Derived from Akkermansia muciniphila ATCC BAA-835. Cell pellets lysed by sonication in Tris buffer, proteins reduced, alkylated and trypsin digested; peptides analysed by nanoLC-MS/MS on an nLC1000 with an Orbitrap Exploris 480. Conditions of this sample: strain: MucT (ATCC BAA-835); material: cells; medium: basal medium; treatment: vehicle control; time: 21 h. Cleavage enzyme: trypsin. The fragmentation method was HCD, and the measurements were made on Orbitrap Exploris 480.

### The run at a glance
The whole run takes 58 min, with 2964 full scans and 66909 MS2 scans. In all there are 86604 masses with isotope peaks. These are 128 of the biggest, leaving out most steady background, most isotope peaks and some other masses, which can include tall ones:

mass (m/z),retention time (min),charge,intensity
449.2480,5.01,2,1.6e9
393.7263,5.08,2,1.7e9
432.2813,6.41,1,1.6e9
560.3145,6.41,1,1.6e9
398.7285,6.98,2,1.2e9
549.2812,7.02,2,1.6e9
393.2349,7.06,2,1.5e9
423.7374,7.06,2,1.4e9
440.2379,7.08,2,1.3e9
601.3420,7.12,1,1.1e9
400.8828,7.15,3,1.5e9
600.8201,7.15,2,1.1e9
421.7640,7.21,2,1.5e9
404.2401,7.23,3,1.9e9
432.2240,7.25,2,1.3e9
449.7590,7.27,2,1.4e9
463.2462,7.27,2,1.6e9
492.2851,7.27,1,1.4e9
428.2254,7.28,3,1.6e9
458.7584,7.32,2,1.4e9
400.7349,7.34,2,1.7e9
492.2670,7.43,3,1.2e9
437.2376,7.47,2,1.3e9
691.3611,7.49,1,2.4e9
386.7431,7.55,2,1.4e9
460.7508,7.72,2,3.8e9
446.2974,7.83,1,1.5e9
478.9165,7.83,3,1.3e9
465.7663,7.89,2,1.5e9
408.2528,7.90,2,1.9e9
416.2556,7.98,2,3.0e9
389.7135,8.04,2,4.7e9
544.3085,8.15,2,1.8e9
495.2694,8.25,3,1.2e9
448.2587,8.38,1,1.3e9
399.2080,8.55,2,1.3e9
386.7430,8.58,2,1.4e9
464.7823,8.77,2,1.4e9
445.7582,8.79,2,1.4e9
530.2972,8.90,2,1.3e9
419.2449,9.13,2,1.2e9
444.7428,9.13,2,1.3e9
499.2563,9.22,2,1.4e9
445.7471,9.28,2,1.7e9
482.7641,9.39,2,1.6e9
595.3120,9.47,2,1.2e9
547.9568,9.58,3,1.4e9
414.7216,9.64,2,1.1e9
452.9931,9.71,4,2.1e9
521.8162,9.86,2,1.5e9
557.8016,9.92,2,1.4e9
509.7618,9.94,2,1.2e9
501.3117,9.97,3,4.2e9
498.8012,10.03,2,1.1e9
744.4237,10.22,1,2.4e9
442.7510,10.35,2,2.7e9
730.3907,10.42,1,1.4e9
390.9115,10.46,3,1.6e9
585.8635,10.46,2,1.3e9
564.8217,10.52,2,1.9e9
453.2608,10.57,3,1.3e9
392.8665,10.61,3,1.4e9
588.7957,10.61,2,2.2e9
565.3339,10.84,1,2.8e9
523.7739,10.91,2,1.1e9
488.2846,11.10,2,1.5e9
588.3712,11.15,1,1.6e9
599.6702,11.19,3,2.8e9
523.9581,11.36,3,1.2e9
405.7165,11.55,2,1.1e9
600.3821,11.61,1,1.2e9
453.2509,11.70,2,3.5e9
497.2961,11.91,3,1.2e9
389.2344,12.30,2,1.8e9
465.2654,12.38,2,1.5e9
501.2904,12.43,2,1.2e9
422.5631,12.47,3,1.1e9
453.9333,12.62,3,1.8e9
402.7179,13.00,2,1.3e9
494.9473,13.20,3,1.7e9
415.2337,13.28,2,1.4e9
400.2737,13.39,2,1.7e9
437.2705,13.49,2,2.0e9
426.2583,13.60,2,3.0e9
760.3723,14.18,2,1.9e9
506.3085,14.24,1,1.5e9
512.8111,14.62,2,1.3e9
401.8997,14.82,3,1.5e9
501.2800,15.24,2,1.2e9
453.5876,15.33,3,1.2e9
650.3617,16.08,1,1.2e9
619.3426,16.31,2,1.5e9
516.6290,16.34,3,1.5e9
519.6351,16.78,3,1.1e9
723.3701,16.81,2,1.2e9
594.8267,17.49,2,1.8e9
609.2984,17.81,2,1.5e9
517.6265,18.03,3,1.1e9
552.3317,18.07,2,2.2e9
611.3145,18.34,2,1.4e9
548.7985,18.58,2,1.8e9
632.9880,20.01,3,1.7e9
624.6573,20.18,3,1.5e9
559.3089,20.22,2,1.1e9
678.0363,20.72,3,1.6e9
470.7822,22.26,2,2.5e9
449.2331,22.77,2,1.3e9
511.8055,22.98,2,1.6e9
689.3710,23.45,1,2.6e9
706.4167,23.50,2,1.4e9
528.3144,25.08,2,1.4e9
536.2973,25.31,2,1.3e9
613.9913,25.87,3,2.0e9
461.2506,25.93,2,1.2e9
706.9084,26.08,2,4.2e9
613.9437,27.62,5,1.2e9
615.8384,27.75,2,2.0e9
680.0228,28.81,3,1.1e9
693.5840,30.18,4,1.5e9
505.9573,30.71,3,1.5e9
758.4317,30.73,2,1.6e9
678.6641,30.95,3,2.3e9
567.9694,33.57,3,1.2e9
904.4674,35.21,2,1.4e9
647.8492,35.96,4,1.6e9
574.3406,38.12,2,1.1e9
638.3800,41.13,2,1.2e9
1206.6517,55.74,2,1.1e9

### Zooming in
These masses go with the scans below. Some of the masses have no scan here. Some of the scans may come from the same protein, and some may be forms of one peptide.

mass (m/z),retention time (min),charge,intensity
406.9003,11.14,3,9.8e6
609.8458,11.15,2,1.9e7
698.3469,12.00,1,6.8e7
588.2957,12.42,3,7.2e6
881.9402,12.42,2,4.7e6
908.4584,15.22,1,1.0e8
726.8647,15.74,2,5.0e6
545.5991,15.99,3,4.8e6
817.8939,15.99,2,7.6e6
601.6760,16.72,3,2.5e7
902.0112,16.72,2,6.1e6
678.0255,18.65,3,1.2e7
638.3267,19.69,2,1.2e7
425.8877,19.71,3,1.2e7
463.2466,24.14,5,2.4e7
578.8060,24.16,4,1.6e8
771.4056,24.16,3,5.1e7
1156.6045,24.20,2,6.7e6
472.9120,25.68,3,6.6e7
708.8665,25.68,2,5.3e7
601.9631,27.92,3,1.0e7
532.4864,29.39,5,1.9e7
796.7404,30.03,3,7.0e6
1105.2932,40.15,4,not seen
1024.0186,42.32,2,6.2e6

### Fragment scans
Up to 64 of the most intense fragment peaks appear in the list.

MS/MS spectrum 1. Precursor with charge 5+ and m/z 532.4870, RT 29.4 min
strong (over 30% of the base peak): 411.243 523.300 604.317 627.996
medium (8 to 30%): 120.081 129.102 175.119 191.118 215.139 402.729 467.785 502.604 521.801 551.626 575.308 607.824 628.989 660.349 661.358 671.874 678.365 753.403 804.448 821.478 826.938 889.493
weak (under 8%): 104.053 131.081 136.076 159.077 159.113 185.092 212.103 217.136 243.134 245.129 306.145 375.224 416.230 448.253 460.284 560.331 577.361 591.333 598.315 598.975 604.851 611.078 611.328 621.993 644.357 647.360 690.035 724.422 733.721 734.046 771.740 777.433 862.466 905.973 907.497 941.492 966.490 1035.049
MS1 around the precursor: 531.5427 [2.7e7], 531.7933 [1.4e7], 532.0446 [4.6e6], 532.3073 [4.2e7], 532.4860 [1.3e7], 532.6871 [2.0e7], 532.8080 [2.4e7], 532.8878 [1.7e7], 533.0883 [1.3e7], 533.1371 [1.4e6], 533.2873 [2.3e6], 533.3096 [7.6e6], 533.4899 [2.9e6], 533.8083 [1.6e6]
Putative IDs:
1) AFKIMSVASAFYKGDKNRPMLQR (99%)
Source protein: Threonine--tRNA ligase (thrS, B2UMJ4)
Explained peaks: y1 +R = 175.119, y5 = 644.357, y8++ +KNR = 521.801, y10++ +GD = 607.824, y11++ +K = 671.874, y11+++ = 448.253, y12++ +Y = 753.403, y12+++ = 502.604, y13++ +F = 826.938, y13+++ = 551.626, y14+++ +A = 575.308, y15++ +S = 905.973, y15+++ = 604.317, y16++ +A = 941.492, y16+++ = 627.996, y18+++ +SV = 690.035, b5 = 591.333, b6 +S = 678.365, b7 +V = 777.433, b6-H2O = 660.349, b8-NH3++ = 416.230, a2 = 191.118, int(AS-CO) = 131.081, int(AS) = 159.077, int(SAF) = 306.145, immonium M = 104.053, immonium F = 120.081, immonium Y = 136.076
Probable second peptide in the scan: ELPFVFRR (2+, m/z 532.31): b2 = 243.134, y4 = 577.361, y5 = 724.422, y6 = 821.478, b7 = 889.493

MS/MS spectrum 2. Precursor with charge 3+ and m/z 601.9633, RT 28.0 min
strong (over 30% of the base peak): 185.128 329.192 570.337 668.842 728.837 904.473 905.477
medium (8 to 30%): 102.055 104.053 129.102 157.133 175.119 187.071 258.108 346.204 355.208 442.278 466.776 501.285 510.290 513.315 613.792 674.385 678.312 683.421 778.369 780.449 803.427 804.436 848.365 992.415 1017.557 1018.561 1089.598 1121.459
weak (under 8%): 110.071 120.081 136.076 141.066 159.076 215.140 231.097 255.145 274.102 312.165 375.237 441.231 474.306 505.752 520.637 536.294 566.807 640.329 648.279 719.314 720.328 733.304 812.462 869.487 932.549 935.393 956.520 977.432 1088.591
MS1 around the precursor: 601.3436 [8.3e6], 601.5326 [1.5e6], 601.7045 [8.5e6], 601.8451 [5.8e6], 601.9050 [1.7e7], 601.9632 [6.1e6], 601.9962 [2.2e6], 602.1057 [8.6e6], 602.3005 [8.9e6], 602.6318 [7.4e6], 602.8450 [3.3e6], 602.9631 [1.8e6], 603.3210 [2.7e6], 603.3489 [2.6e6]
Putative IDs:
1) ADAMKMAESGELGALGPR (99%)
Source protein: Threonine--tRNA ligase (thrS, B2UMJ4)
Explained peaks: y1 +R = 175.119, y3 +GP = 329.192, y4 +L = 442.278, y5 +A = 513.315, y6 +G = 570.337, y7 +L = 683.421, y8 +E = 812.462, y9 +G = 869.487, y10 +S = 956.520, b2 +AD = 187.071, b3 +A = 258.108, b6 +MKM = 648.279, b7 +A = 719.314, b8 +E = 848.365, b9 +S = 935.393, b10 +G = 992.415, b11 +E = 1121.459, y2-NH3 = 255.145, y3-NH3 = 312.165, a2 = 159.076, int(ESG) = 274.102, immonium E = 102.055, immonium M = 104.053

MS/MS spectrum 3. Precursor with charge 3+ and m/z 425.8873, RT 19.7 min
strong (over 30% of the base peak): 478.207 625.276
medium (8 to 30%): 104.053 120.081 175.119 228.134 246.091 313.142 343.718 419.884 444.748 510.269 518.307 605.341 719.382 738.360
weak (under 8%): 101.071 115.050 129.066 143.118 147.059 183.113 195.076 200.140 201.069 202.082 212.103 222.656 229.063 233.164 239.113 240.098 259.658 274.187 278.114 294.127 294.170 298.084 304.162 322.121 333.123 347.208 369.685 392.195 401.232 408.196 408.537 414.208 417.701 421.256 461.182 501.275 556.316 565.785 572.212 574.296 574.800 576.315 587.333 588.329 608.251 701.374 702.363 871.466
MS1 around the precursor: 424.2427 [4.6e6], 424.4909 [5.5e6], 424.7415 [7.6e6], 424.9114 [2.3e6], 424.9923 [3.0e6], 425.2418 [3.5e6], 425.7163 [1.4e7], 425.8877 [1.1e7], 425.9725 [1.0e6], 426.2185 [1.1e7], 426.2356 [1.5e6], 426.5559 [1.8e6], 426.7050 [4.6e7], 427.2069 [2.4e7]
Putative IDs:
1) QQMSDLERLR (99%)
Source protein: Threonine--tRNA ligase (thrS, B2UMJ4)
Explained peaks: y1 +R = 175.119, y3++ +RL = 222.656, y5++ +LE = 343.718, y6++ +D = 401.232, y7++ +S = 444.748, y8++ +M = 510.269, y9++ +Q = 574.296, y4-NH3 = 556.316, y7-NH3 = 871.466, y9-NH3++ = 565.785, b2-H2O = 239.113, b2-NH3 = 240.098, b5-H2O = 572.212, a1 = 101.071, p-H2O+++ = 419.884, immonium M = 104.053, y9++ M+1 = 574.800

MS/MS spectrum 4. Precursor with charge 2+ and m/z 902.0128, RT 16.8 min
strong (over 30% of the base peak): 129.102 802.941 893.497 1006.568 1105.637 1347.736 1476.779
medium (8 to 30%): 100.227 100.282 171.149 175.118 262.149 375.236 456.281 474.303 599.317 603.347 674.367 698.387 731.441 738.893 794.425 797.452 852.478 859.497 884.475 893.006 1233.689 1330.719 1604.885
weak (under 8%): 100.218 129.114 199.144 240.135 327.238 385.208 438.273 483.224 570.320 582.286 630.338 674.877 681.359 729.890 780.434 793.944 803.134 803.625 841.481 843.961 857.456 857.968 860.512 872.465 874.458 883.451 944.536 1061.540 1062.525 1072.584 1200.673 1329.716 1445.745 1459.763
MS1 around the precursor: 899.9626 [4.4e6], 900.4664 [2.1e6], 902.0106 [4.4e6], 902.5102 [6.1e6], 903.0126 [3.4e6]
Putative IDs:
1) VVKENQVFQKEVISR (99%)
Source protein: Threonine--tRNA ligase (thrS, B2UMJ4)
Explained peaks: y1 +R = 175.118, y2 +S = 262.149, y3 +I = 375.236, y4 +V = 474.303, y5 +E = 603.347, y6 +K = 731.441, y7 +Q = 859.497, y8 +F = 1006.568, y9 +V = 1105.637, y10 +Q = 1233.689, y11 +N = 1347.736, y11++ = 674.367, y12 +E = 1476.779, y12++ = 738.893, y13 +K = 1604.885, y13++ = 802.941, y14++ +V = 852.478, b2 +VV = 199.144, b3 +K = 327.238, b4 +E = 456.281, b5 +N = 570.320, b6 +Q = 698.387, b7 +V = 797.452, b9 +FQ = 1072.584, b10 +K = 1200.673, b11 +E = 1329.716, y7-H2O = 841.481, y11-NH3 = 1330.719, y12-NH3 = 1459.763, y12-H2O++ = 729.890, y13-H2O++ = 793.944, y13-NH3++ = 794.425, y14-NH3++ = 843.961, b4-H2O = 438.273, b6-NH3 = 681.359, b7-NH3 = 780.434, a2 = 171.149, p-H2O++ = 893.006, p-NH3++ = 893.497, immonium R = 129.114

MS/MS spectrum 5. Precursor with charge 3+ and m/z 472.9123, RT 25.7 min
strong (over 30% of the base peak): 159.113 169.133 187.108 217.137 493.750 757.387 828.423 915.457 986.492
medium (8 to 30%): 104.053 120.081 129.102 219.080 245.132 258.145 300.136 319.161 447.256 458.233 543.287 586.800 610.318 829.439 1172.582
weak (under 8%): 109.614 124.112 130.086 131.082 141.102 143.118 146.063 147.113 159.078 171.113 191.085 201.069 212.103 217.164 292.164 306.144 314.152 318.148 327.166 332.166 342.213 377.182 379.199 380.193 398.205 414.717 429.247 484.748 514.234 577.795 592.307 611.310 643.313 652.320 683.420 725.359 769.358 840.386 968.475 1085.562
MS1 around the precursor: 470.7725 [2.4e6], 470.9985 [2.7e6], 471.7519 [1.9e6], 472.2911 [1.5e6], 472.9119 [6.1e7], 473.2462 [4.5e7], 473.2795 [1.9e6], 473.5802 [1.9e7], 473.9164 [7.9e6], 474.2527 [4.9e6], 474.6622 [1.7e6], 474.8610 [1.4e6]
Putative IDs:
1) IMSVASAFYKGDK (99%)
Source protein: Threonine--tRNA ligase (thrS, B2UMJ4)
Explained peaks: y1 +K = 147.113, y3 +GD = 319.161, y4 +K = 447.256, y5 +Y = 610.318, y6 +F = 757.387, y6++ = 379.199, y7 +A = 828.423, y7++ = 414.717, y8 +S = 915.457, y8++ = 458.233, y9 +A = 986.492, y9++ = 493.750, y10 +V = 1085.562, y10++ = 543.287, y11++ +S = 586.800, y12++ +M = 652.320, b2 +IM = 245.132, b3 +S = 332.166, y1-H2O = 129.102, y1-NH3 = 130.086, y4-H2O = 429.247, y5-H2O = 592.307, y9-H2O = 968.475, y9-H2O++ = 484.748, y11-H2O++ = 577.795, y12-H2O++ = 643.313, b3-H2O = 314.152, a2 = 217.137, int(AS-CO) = 131.082, int(VA-CO) = 143.118, int(AS) = 159.078, int(SV-CO) = 159.113, int(VA) = 171.113, int(SV) = 187.108, int(MS-CO) = 191.085, int(MS-H2O) = 201.069, int(MS) = 219.080, int(SVA) = 258.145, int(YK) = 292.164, int(MSV-H2O) = 300.136, int(SAF) = 306.144, int(MSV) = 318.148, int(ASAF) = 377.182, immonium M = 104.053, immonium F = 120.081

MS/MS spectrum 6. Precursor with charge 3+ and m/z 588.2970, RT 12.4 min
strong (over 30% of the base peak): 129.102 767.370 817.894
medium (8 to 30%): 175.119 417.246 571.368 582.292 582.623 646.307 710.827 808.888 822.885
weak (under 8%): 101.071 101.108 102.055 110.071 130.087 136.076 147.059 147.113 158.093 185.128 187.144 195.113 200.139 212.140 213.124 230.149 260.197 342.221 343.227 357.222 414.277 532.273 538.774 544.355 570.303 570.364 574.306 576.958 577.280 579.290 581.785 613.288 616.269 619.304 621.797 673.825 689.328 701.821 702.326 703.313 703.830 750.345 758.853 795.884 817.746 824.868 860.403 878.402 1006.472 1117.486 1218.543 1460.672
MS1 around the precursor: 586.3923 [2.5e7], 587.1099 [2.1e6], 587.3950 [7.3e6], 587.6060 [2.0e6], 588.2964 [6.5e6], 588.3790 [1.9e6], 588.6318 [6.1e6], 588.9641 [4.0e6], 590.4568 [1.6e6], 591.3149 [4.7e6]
Putative IDs:
1) KTLEERQQMSDLER (99%)
Source protein: Threonine--tRNA ligase (thrS, B2UMJ4)
Explained peaks: y1 +R = 175.119, y3 +LE = 417.246, y4 +D = 532.273, y5 +S = 619.304, y6 +M = 750.345, y7 +Q = 878.402, y9++ +RQ = 581.785, y10++ +E = 646.307, y11++ +E = 710.827, y12++ +L = 767.370, y13++ +T = 817.894, b2 +KT = 230.149, b11++ = 673.825, y1-NH3 = 158.093, y11-H2O++ = 701.821, y12-NH3++ = 758.853, y13-H2O++ = 808.888, b2-H2O = 212.140, b2-NH3 = 213.124, a1 = 101.108, p-H2O+++ = 582.292, p-NH3+++ = 582.623, immonium Q = 101.071, immonium E = 102.055, y11-H2O++ M+1 = 702.326

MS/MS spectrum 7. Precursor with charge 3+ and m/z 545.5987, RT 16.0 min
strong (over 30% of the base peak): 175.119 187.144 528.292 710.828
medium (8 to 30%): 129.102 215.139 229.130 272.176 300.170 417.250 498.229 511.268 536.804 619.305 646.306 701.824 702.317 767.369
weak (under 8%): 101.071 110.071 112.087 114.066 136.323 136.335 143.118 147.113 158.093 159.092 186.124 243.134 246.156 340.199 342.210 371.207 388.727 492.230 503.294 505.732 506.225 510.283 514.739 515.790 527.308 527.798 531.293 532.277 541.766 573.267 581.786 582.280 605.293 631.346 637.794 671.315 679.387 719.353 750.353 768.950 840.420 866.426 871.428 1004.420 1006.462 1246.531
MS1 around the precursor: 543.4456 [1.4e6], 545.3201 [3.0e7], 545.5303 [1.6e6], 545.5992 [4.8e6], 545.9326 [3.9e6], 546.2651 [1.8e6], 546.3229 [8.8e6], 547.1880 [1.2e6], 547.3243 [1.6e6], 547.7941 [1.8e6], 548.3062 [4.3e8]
Compared with scan 6, this peptide measures about 128.09 Da lighter. Recurring here: scan 6's y3, y4, y5, y6, y9++, y10++, y11++ and y12++.
Putative IDs:
1) TLEERQQMSDLER (99%)
Source protein: Threonine--tRNA ligase (thrS, B2UMJ4)
Explained peaks: y1 +R = 175.119, y3 +LE = 417.250, y4 +D = 532.277, y5 +S = 619.305, y6 +M = 750.353, y8 +QQ = 1006.462, y9++ +R = 581.786, y10++ +E = 646.306, y11++ +E = 710.828, y12++ +L = 767.369, b2 +TL = 215.139, y1-NH3 = 158.093, y9-NH3++ = 573.267, y10-NH3++ = 637.794, y11-H2O++ = 701.824, y11-NH3++ = 702.317, a2 = 187.144, int(LE) = 243.134, immonium Q = 101.071, immonium R-NH3 = 112.087

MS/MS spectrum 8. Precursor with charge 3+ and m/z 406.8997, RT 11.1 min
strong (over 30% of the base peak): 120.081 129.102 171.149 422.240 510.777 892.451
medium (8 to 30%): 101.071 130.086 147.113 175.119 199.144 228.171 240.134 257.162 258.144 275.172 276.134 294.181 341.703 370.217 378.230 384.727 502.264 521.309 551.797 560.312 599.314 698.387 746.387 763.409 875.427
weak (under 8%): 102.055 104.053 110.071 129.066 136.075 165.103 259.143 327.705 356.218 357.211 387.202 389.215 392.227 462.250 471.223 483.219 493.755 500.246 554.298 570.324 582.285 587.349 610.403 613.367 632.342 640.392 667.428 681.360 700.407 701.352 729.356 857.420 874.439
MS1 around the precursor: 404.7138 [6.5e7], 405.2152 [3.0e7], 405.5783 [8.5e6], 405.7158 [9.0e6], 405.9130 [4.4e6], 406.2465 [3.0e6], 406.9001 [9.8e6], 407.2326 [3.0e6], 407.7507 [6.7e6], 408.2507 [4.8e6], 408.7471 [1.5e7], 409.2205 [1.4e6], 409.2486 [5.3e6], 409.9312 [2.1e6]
Relative to scan 4, the neutral mass is about 584.33 Da lighter. Shared peaks include that scan's b2, b5 and b6. Shifted by that mass: scan 4's y6 to 147.113 (y1 here), y8 to 422.240 (y3 here), y9 to 521.309 (y4 here), y11 to 763.409 (y6 here), y12 to 892.451 (y7 here).
Putative IDs:
1) VVKENQVFQK (99%)
Source protein: Threonine--tRNA ligase (thrS, B2UMJ4)
Explained peaks: y1 +K = 147.113, y2 +Q = 275.172, y3 +F = 422.240, y4 +V = 521.309, y6 +NQ = 763.409, y7 +E = 892.451, y8++ +K = 510.777, y9++ +V = 560.312, b2 +VV = 199.144, b5 +KEN = 570.324, b6 +Q = 698.387, y1-H2O = 129.102, y1-NH3 = 130.086, y2-H2O = 257.162, y2-NH3 = 258.144, y5-NH3 = 632.342, y6-NH3 = 746.387, y7-H2O = 874.439, y7-NH3 = 875.427, y8-NH3++ = 502.264, y9-NH3++ = 551.797, b6-NH3 = 681.360, a2 = 171.149, int(VK) = 228.171, int(FQ) = 276.134, int(VKE) = 357.211, int(ENQV) = 471.223, int(KENQ) = 500.246, immonium Q = 101.071, immonium E = 102.055, immonium F = 120.081

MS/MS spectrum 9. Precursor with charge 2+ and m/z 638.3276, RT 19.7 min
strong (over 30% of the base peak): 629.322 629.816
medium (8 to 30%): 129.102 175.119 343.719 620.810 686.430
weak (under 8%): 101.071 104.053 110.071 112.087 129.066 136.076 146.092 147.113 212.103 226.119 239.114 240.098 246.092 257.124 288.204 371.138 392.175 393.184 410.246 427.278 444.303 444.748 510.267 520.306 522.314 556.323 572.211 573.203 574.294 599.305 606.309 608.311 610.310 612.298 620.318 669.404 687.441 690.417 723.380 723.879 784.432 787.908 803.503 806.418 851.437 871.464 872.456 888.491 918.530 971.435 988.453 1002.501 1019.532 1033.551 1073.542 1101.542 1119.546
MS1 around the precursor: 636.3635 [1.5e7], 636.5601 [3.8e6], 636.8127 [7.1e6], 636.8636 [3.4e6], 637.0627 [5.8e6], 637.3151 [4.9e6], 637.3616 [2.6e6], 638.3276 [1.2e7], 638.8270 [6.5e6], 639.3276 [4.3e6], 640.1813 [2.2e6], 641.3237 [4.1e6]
The same neutral mass as scan 3, in a different charge state and at about the same time. Recurring here: that scan's y1, y5++, y7++, y8++ and y9++.
Putative IDs:
1) QQMSDLERLR (99%)
Source protein: Threonine--tRNA ligase (thrS, B2UMJ4)
Explained peaks: y1 +R = 175.119, y2 +L = 288.204, y3 +R = 444.303, y5 +LE = 686.430, y5++ = 343.719, y7 +SD = 888.491, y7++ = 444.748, y8 +M = 1019.532, y8++ = 510.267, y9++ +Q = 574.294, b2 +QQ = 257.124, b8 = 988.453, b9 +L = 1101.542, y3-NH3 = 427.278, y4-NH3 = 556.323, y5-NH3 = 669.404, y6-NH3 = 784.432, y7-NH3 = 871.464, y8-NH3 = 1002.501, b2-H2O = 239.114, b2-NH3 = 240.098, b3-NH3 = 371.138, b5-H2O = 572.211, b5-NH3 = 573.203, b8-NH3 = 971.435, a1 = 101.071, a9 = 1073.542, p-H2O++ = 629.322, p-NH3++ = 629.816, immonium M = 104.053, immonium R-NH3 = 112.087
Probable second peptide in the scan: ACAIDLAVKGTSK (2+, m/z 638.85): y1 = 147.113, b3 = 246.092, y5 = 520.306, y7 = 690.417, y8 = 803.503, y9 = 918.530

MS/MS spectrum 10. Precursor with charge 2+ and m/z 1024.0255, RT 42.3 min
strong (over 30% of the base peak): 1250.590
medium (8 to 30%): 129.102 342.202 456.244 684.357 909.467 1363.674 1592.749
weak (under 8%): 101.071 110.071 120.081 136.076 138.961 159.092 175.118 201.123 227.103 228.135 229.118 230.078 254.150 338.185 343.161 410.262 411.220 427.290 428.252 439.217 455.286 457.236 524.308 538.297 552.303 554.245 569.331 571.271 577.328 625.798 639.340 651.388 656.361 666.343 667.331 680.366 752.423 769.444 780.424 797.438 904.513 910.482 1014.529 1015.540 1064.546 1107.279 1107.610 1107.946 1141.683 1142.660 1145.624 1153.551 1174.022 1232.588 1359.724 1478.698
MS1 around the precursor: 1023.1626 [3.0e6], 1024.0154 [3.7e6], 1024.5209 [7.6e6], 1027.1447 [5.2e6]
Putative IDs:
1) IDLLNDIPEDEEISLYR (90%)
Source protein: Threonine--tRNA ligase (thrS, B2UMJ4)
Explained peaks: y1 +R = 175.118, y2 +Y = 338.185, y4 +SL = 538.297, y5 +I = 651.388, y6 +E = 780.424, y7 +E = 909.467, y10 +PED = 1250.590, y10++ = 625.798, y11 +I = 1363.674, y12 +D = 1478.698, y13 +N = 1592.749, b2 +ID = 229.118, b3 +L = 342.202, b4 +L = 455.286, b5 +N = 569.331, b6 +D = 684.357, b7 +I = 797.438, y10-H2O = 1232.588, b5-NH3 = 552.303, b6-H2O = 666.343, b6-NH3 = 667.331, a2 = 201.123, a4 = 427.290, a6 = 656.361, a7 = 769.444, int(PE) = 227.103, int(LN) = 228.135, int(ND) = 230.078, int(LND) = 343.161, int(DLLN) = 456.244, immonium Y = 136.076

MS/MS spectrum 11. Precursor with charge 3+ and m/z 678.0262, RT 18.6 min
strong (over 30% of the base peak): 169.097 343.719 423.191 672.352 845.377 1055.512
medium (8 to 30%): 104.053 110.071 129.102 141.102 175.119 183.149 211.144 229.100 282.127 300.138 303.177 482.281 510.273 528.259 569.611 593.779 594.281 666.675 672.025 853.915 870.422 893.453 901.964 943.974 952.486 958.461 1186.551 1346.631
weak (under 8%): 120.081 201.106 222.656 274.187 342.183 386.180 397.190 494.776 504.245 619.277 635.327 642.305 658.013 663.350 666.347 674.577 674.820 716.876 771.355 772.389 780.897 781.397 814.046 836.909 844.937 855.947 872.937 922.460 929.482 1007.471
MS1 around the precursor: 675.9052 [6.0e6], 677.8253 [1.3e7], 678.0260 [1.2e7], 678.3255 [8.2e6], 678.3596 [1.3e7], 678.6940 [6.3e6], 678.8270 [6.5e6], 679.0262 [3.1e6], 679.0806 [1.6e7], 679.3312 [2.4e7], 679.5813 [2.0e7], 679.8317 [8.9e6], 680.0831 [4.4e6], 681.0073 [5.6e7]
Compared with scan 6, this peptide measures about 269.19 Da heavier. Recurring here: that scan's y1. Moved by the same mass, divided by the ion's charge: that scan's y10++ to 780.897 (y12++ here), y12++ to 901.964 (y14++ here), y13++ to 952.486 (y15++ here).
Putative IDs:
1) KTLEERQQMSDLERLR (99%)
Source protein: Threonine--tRNA ligase (thrS, B2UMJ4)
Explained peaks: y1 +R = 175.119, y3++ +RL = 222.656, y5++ +LE = 343.719, y8++ +MSD = 510.273, y12++ = 780.897, y14++ +LE = 901.964, y15++ +T = 952.486, y15+++ = 635.327, b11 = 1346.631, b14++ +LER = 872.937, b15++ +L = 929.482, y12-NH3++ = 772.389, y13-NH3++ = 836.909, y14-NH3++ = 893.453, y15-NH3++ = 943.974, p-H2O+++ = 672.025, p-NH3+++ = 672.352, immonium M = 104.053, y12++ M+1 = 781.397

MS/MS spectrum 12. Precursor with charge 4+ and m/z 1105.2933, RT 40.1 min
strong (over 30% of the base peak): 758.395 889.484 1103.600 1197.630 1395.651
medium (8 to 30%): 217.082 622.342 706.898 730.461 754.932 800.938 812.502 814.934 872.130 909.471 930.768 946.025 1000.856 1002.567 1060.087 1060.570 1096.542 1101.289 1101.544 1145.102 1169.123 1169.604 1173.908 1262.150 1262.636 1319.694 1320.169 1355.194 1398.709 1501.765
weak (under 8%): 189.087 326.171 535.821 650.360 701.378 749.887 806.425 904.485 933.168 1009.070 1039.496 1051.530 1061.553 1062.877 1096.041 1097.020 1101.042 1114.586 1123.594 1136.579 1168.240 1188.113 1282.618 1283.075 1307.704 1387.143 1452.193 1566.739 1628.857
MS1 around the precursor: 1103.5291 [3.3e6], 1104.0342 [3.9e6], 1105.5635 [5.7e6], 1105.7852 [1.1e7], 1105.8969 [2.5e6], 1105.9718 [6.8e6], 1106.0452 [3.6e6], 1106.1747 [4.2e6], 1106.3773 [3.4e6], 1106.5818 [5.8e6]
Putative IDs:
1) SEPSRFKIDLLNDIPEDEEISLYRNGDFTDLCAGPHVGR (60%)
Source protein: Threonine--tRNA ligase (thrS, B2UMJ4), if the peptide is right
Explained peaks: y6 = 622.342, y9 +LCA = 909.471, y19++ = 1039.496, y20++ +I = 1096.041, y23++ +DEE = 1282.618, y25++ +PE = 1395.651, y25+++ = 930.768, y26++ +I = 1452.193, y28++ +ND = 1566.739, b2 +SE = 217.082, b13++ = 758.395, b14 +I = 1628.857, b14++ = 814.934, y25-NH3++ = 1387.143, b13-NH3++ = 749.887, b14-NH3++ = 806.425, b22-H2O++ = 1262.150, b22-NH3++ = 1262.636, a2 = 189.087, p-NH3++++ = 1101.042, int(DIP) = 326.171, y20++ M+1 = 1096.542, p-NH3++++ M+1 = 1101.289, p-NH3++++ M+2 = 1101.544

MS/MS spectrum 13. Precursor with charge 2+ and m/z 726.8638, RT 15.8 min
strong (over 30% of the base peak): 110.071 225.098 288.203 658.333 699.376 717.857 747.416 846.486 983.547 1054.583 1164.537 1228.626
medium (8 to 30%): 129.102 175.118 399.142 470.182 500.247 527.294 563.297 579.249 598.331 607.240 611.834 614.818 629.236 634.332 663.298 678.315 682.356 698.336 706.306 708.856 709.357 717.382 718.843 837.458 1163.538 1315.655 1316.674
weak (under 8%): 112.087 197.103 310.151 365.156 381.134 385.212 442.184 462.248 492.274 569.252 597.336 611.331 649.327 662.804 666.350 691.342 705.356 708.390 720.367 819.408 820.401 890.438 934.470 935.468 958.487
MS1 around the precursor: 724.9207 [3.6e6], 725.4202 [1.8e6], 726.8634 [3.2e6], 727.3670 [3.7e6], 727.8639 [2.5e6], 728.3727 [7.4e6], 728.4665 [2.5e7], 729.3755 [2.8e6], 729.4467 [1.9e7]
Putative IDs:
1) HSC[Propionamide]AHVLATAICR (90%)
Source protein: Threonine--tRNA ligase (thrS, B2UMJ4)
Explained peaks: y1 +R = 175.118, y4 +AIC = 462.248, y5 +T = 563.297, y6 +A = 634.332, y7 +L = 747.416, y8 +V = 846.486, y9 +H = 983.547, y9++ = 492.274, y10 +A = 1054.583, y11 +C[Propionamide] = 1228.626, y11++ = 614.818, y12 +S = 1315.655, y12++ = 658.333, b2 +HS = 225.098, b3 +C[Propionamide] = 399.142, b4 +A = 470.182, b5 +H = 607.240, b6 +V = 706.306, b8 +LA = 890.438, y12-H2O++ = 649.327, b3-H2O = 381.134, a2 = 197.103, a4 = 442.184, a5 = 579.249, a6 = 678.315, p-H2O++ = 717.857, immonium H = 110.071, immonium R-NH3 = 112.087

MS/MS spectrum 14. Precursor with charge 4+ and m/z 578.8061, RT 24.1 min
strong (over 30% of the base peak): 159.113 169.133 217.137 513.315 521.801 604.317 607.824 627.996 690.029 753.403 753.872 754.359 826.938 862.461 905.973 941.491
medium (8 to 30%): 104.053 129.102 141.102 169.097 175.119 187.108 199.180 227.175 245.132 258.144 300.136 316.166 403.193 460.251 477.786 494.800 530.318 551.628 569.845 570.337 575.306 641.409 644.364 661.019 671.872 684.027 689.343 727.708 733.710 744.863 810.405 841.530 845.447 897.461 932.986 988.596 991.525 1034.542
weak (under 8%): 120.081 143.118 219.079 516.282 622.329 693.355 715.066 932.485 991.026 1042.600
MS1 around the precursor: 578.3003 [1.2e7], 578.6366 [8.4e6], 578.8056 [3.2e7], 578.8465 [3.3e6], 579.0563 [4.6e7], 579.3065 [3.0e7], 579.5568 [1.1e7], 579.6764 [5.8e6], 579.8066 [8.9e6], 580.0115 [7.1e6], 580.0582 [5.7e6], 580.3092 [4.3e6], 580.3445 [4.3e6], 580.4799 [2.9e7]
Relative to scan 1, the neutral mass is about 346.20 Da lighter. The peaks in common include scan 1's y13++, y13+++, y14+++, y15++, y15+++, y16++, y16+++ and y18+++. Shifted by that mass: scan 1's b5 to 245.132 (b2 here).
Putative IDs:
1) IMSVASAFYKGDKNRPMLQR (99%)
Source protein: Threonine--tRNA ligase (thrS, B2UMJ4)
Explained peaks: y1 +R = 175.119, y8 = 1042.600, y8++ = 521.801, y10++ +GD = 607.824, y11++ +K = 671.872, y12++ +Y = 753.403, y13++ +F = 826.938, y13+++ = 551.628, y14++ +A = 862.461, y14+++ = 575.306, y15++ +S = 905.973, y15+++ = 604.317, y16++ +A = 941.491, y16+++ = 627.996, y17++ +V = 991.026, y17+++ = 661.019, y18++ +S = 1034.542, y18+++ = 690.029, y19+++ +M = 733.710, b2 +IM = 245.132, y16-H2O++ = 932.485, y16-NH3++ = 932.986, a2 = 217.137, int(SV-CO) = 159.113, int(SV-H2O) = 169.097, int(SV) = 187.108, int(MS) = 219.079, int(SVA) = 258.144, immonium M = 104.053, immonium F = 120.081, y17++ M+1 = 991.525

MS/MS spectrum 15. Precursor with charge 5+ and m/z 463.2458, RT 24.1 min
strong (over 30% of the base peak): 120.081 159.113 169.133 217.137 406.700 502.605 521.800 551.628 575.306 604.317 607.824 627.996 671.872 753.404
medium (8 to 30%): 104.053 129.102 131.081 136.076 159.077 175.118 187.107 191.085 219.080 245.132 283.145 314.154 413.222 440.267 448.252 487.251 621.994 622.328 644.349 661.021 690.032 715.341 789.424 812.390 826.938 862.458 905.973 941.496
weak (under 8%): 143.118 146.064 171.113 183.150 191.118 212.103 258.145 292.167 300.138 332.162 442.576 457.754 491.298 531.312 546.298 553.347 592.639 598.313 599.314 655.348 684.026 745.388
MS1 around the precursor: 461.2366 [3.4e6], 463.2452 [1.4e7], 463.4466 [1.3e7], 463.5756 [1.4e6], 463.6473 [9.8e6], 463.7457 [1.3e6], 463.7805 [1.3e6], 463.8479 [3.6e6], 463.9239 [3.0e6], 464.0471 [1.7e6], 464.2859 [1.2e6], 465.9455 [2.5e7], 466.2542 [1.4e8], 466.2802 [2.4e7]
The same neutral mass as scan 14, in a different charge state and at about the same time. Shared peaks include that scan's y14++, y14+++, y15++, y15+++, y16++, y16+++, y17+++ and y18+++.
Putative IDs:
1) IMSVASAFYKGDKNRPMLQR (99%)
Source protein: Threonine--tRNA ligase (thrS, B2UMJ4)
Explained peaks: y1 +R = 175.118, y5 = 644.349, y7++ +NR = 457.754, y8++ +K = 521.800, y10++ +GD = 607.824, y11++ +K = 671.872, y11+++ = 448.252, y12++ +Y = 753.404, y12+++ = 502.605, y13++ +F = 826.938, y13+++ = 551.628, y14++ +A = 862.458, y14+++ = 575.306, y15++ +S = 905.973, y15+++ = 604.317, y16++ +A = 941.496, y16+++ = 627.996, y17+++ +V = 661.021, y18+++ +S = 690.032, b2 +IM = 245.132, b3 +S = 332.162, y10-NH3++ = 599.314, b3-H2O = 314.154, b4-H2O = 413.222, a2 = 217.137, int(AS-CO) = 131.081, int(VA-CO) = 143.118, int(AS) = 159.077, int(SV-CO) = 159.113, int(VA) = 171.113, int(SV) = 187.107, int(MS-CO) = 191.085, int(MS) = 219.080, int(SVA) = 258.145, int(YK) = 292.167, immonium M = 104.053, immonium F = 120.081, immonium Y = 136.076

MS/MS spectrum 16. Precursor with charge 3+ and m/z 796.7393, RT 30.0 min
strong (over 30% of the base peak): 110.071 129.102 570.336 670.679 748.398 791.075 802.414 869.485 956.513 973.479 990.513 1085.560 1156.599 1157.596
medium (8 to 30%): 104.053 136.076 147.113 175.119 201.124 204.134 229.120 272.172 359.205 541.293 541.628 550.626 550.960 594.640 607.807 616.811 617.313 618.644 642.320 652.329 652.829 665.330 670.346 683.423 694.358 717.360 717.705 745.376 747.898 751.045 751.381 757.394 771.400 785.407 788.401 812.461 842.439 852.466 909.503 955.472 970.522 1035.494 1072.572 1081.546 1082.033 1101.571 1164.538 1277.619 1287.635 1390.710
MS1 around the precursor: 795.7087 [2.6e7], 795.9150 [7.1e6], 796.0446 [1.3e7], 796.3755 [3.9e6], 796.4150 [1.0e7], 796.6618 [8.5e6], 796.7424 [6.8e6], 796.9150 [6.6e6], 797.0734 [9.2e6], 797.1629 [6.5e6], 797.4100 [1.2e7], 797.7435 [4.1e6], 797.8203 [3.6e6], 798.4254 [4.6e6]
Against scan 2, the neutral mass is about 584.33 Da heavier. Recurring here: that scan's y1, y6, y7, y8, y9 and y10. Moved by the same mass: that scan's b2 to 771.400 (b7 here), b3 to 842.439 (b8 here).
Putative IDs:
1) EVISRADAMKMAESGELGALGPR (99%)
Source protein: Threonine--tRNA ligase (thrS, B2UMJ4)
Explained peaks: y1 +R = 175.119, y2 +P = 272.172, y6 = 570.336, y7 +L = 683.423, y8 +E = 812.461, y9 +G = 869.485, y10 +S = 956.513, y11 +E = 1085.560, y12 +A = 1156.599, y13 +M = 1287.635, b2 +EV = 229.120, b7 = 771.400, b8 +A = 842.439, b9 +M = 973.479, b10 +K = 1101.571, b11++ +M = 616.811, b12++ +A = 652.329, y9-NH3 = 852.466, b9-H2O = 955.472, b11-H2O++ = 607.807, a2 = 201.124, immonium M = 104.053, b11++ M+1 = 617.313, b12++ M+1 = 652.829, y12 M+1 = 1157.596

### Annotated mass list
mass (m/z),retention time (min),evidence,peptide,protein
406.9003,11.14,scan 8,VVKENQVFQK,thrS
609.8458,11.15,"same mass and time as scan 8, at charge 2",VVKENQVFQK,thrS
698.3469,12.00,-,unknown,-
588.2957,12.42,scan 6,KTLEERQQMSDLER,thrS
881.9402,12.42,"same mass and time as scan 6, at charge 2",KTLEERQQMSDLER,thrS
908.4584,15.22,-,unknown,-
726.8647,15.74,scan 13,HSC[Propionamide]AHVLATAICR,thrS
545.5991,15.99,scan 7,TLEERQQMSDLER,thrS
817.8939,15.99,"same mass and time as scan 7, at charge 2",TLEERQQMSDLER,thrS
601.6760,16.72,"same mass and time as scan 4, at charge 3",VVKENQVFQKEVISR,thrS
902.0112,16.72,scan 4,VVKENQVFQKEVISR,thrS
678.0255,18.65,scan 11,KTLEERQQMSDLERLR,thrS
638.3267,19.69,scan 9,QQMSDLERLR,thrS
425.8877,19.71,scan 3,QQMSDLERLR,thrS
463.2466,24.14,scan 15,IMSVASAFYKGDKNRPMLQR,thrS
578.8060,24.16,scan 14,IMSVASAFYKGDKNRPMLQR,thrS
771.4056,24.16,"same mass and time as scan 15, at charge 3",IMSVASAFYKGDKNRPMLQR,thrS
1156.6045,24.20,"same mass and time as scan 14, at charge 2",IMSVASAFYKGDKNRPMLQR,thrS
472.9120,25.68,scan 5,IMSVASAFYKGDK,thrS
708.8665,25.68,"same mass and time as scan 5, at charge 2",IMSVASAFYKGDK,thrS
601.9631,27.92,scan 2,ADAMKMAESGELGALGPR,thrS
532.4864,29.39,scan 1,AFKIMSVASAFYKGDKNRPMLQR,thrS
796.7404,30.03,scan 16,EVISRADAMKMAESGELGALGPR,thrS
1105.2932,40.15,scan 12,SEPSRFKIDLLNDIPEDEEISLYRNGDFTDLCAGPHVGR (uncertain),"thrS, if the peptide is right"
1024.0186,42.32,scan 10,IDLLNDIPEDEEISLYR,thrS

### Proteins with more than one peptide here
- Scans 1, 2, 3, 4, 5, 6, 7, 8, 9, 10, 11, 13, 14, 15 and 16: 13 peptides of Threonine--tRNA ligase (thrS, B2UMJ4). These scans cover residues 8-36, 78-110, 118-134 and 155-177 of its 630 residues. Scan 12 may belong here too.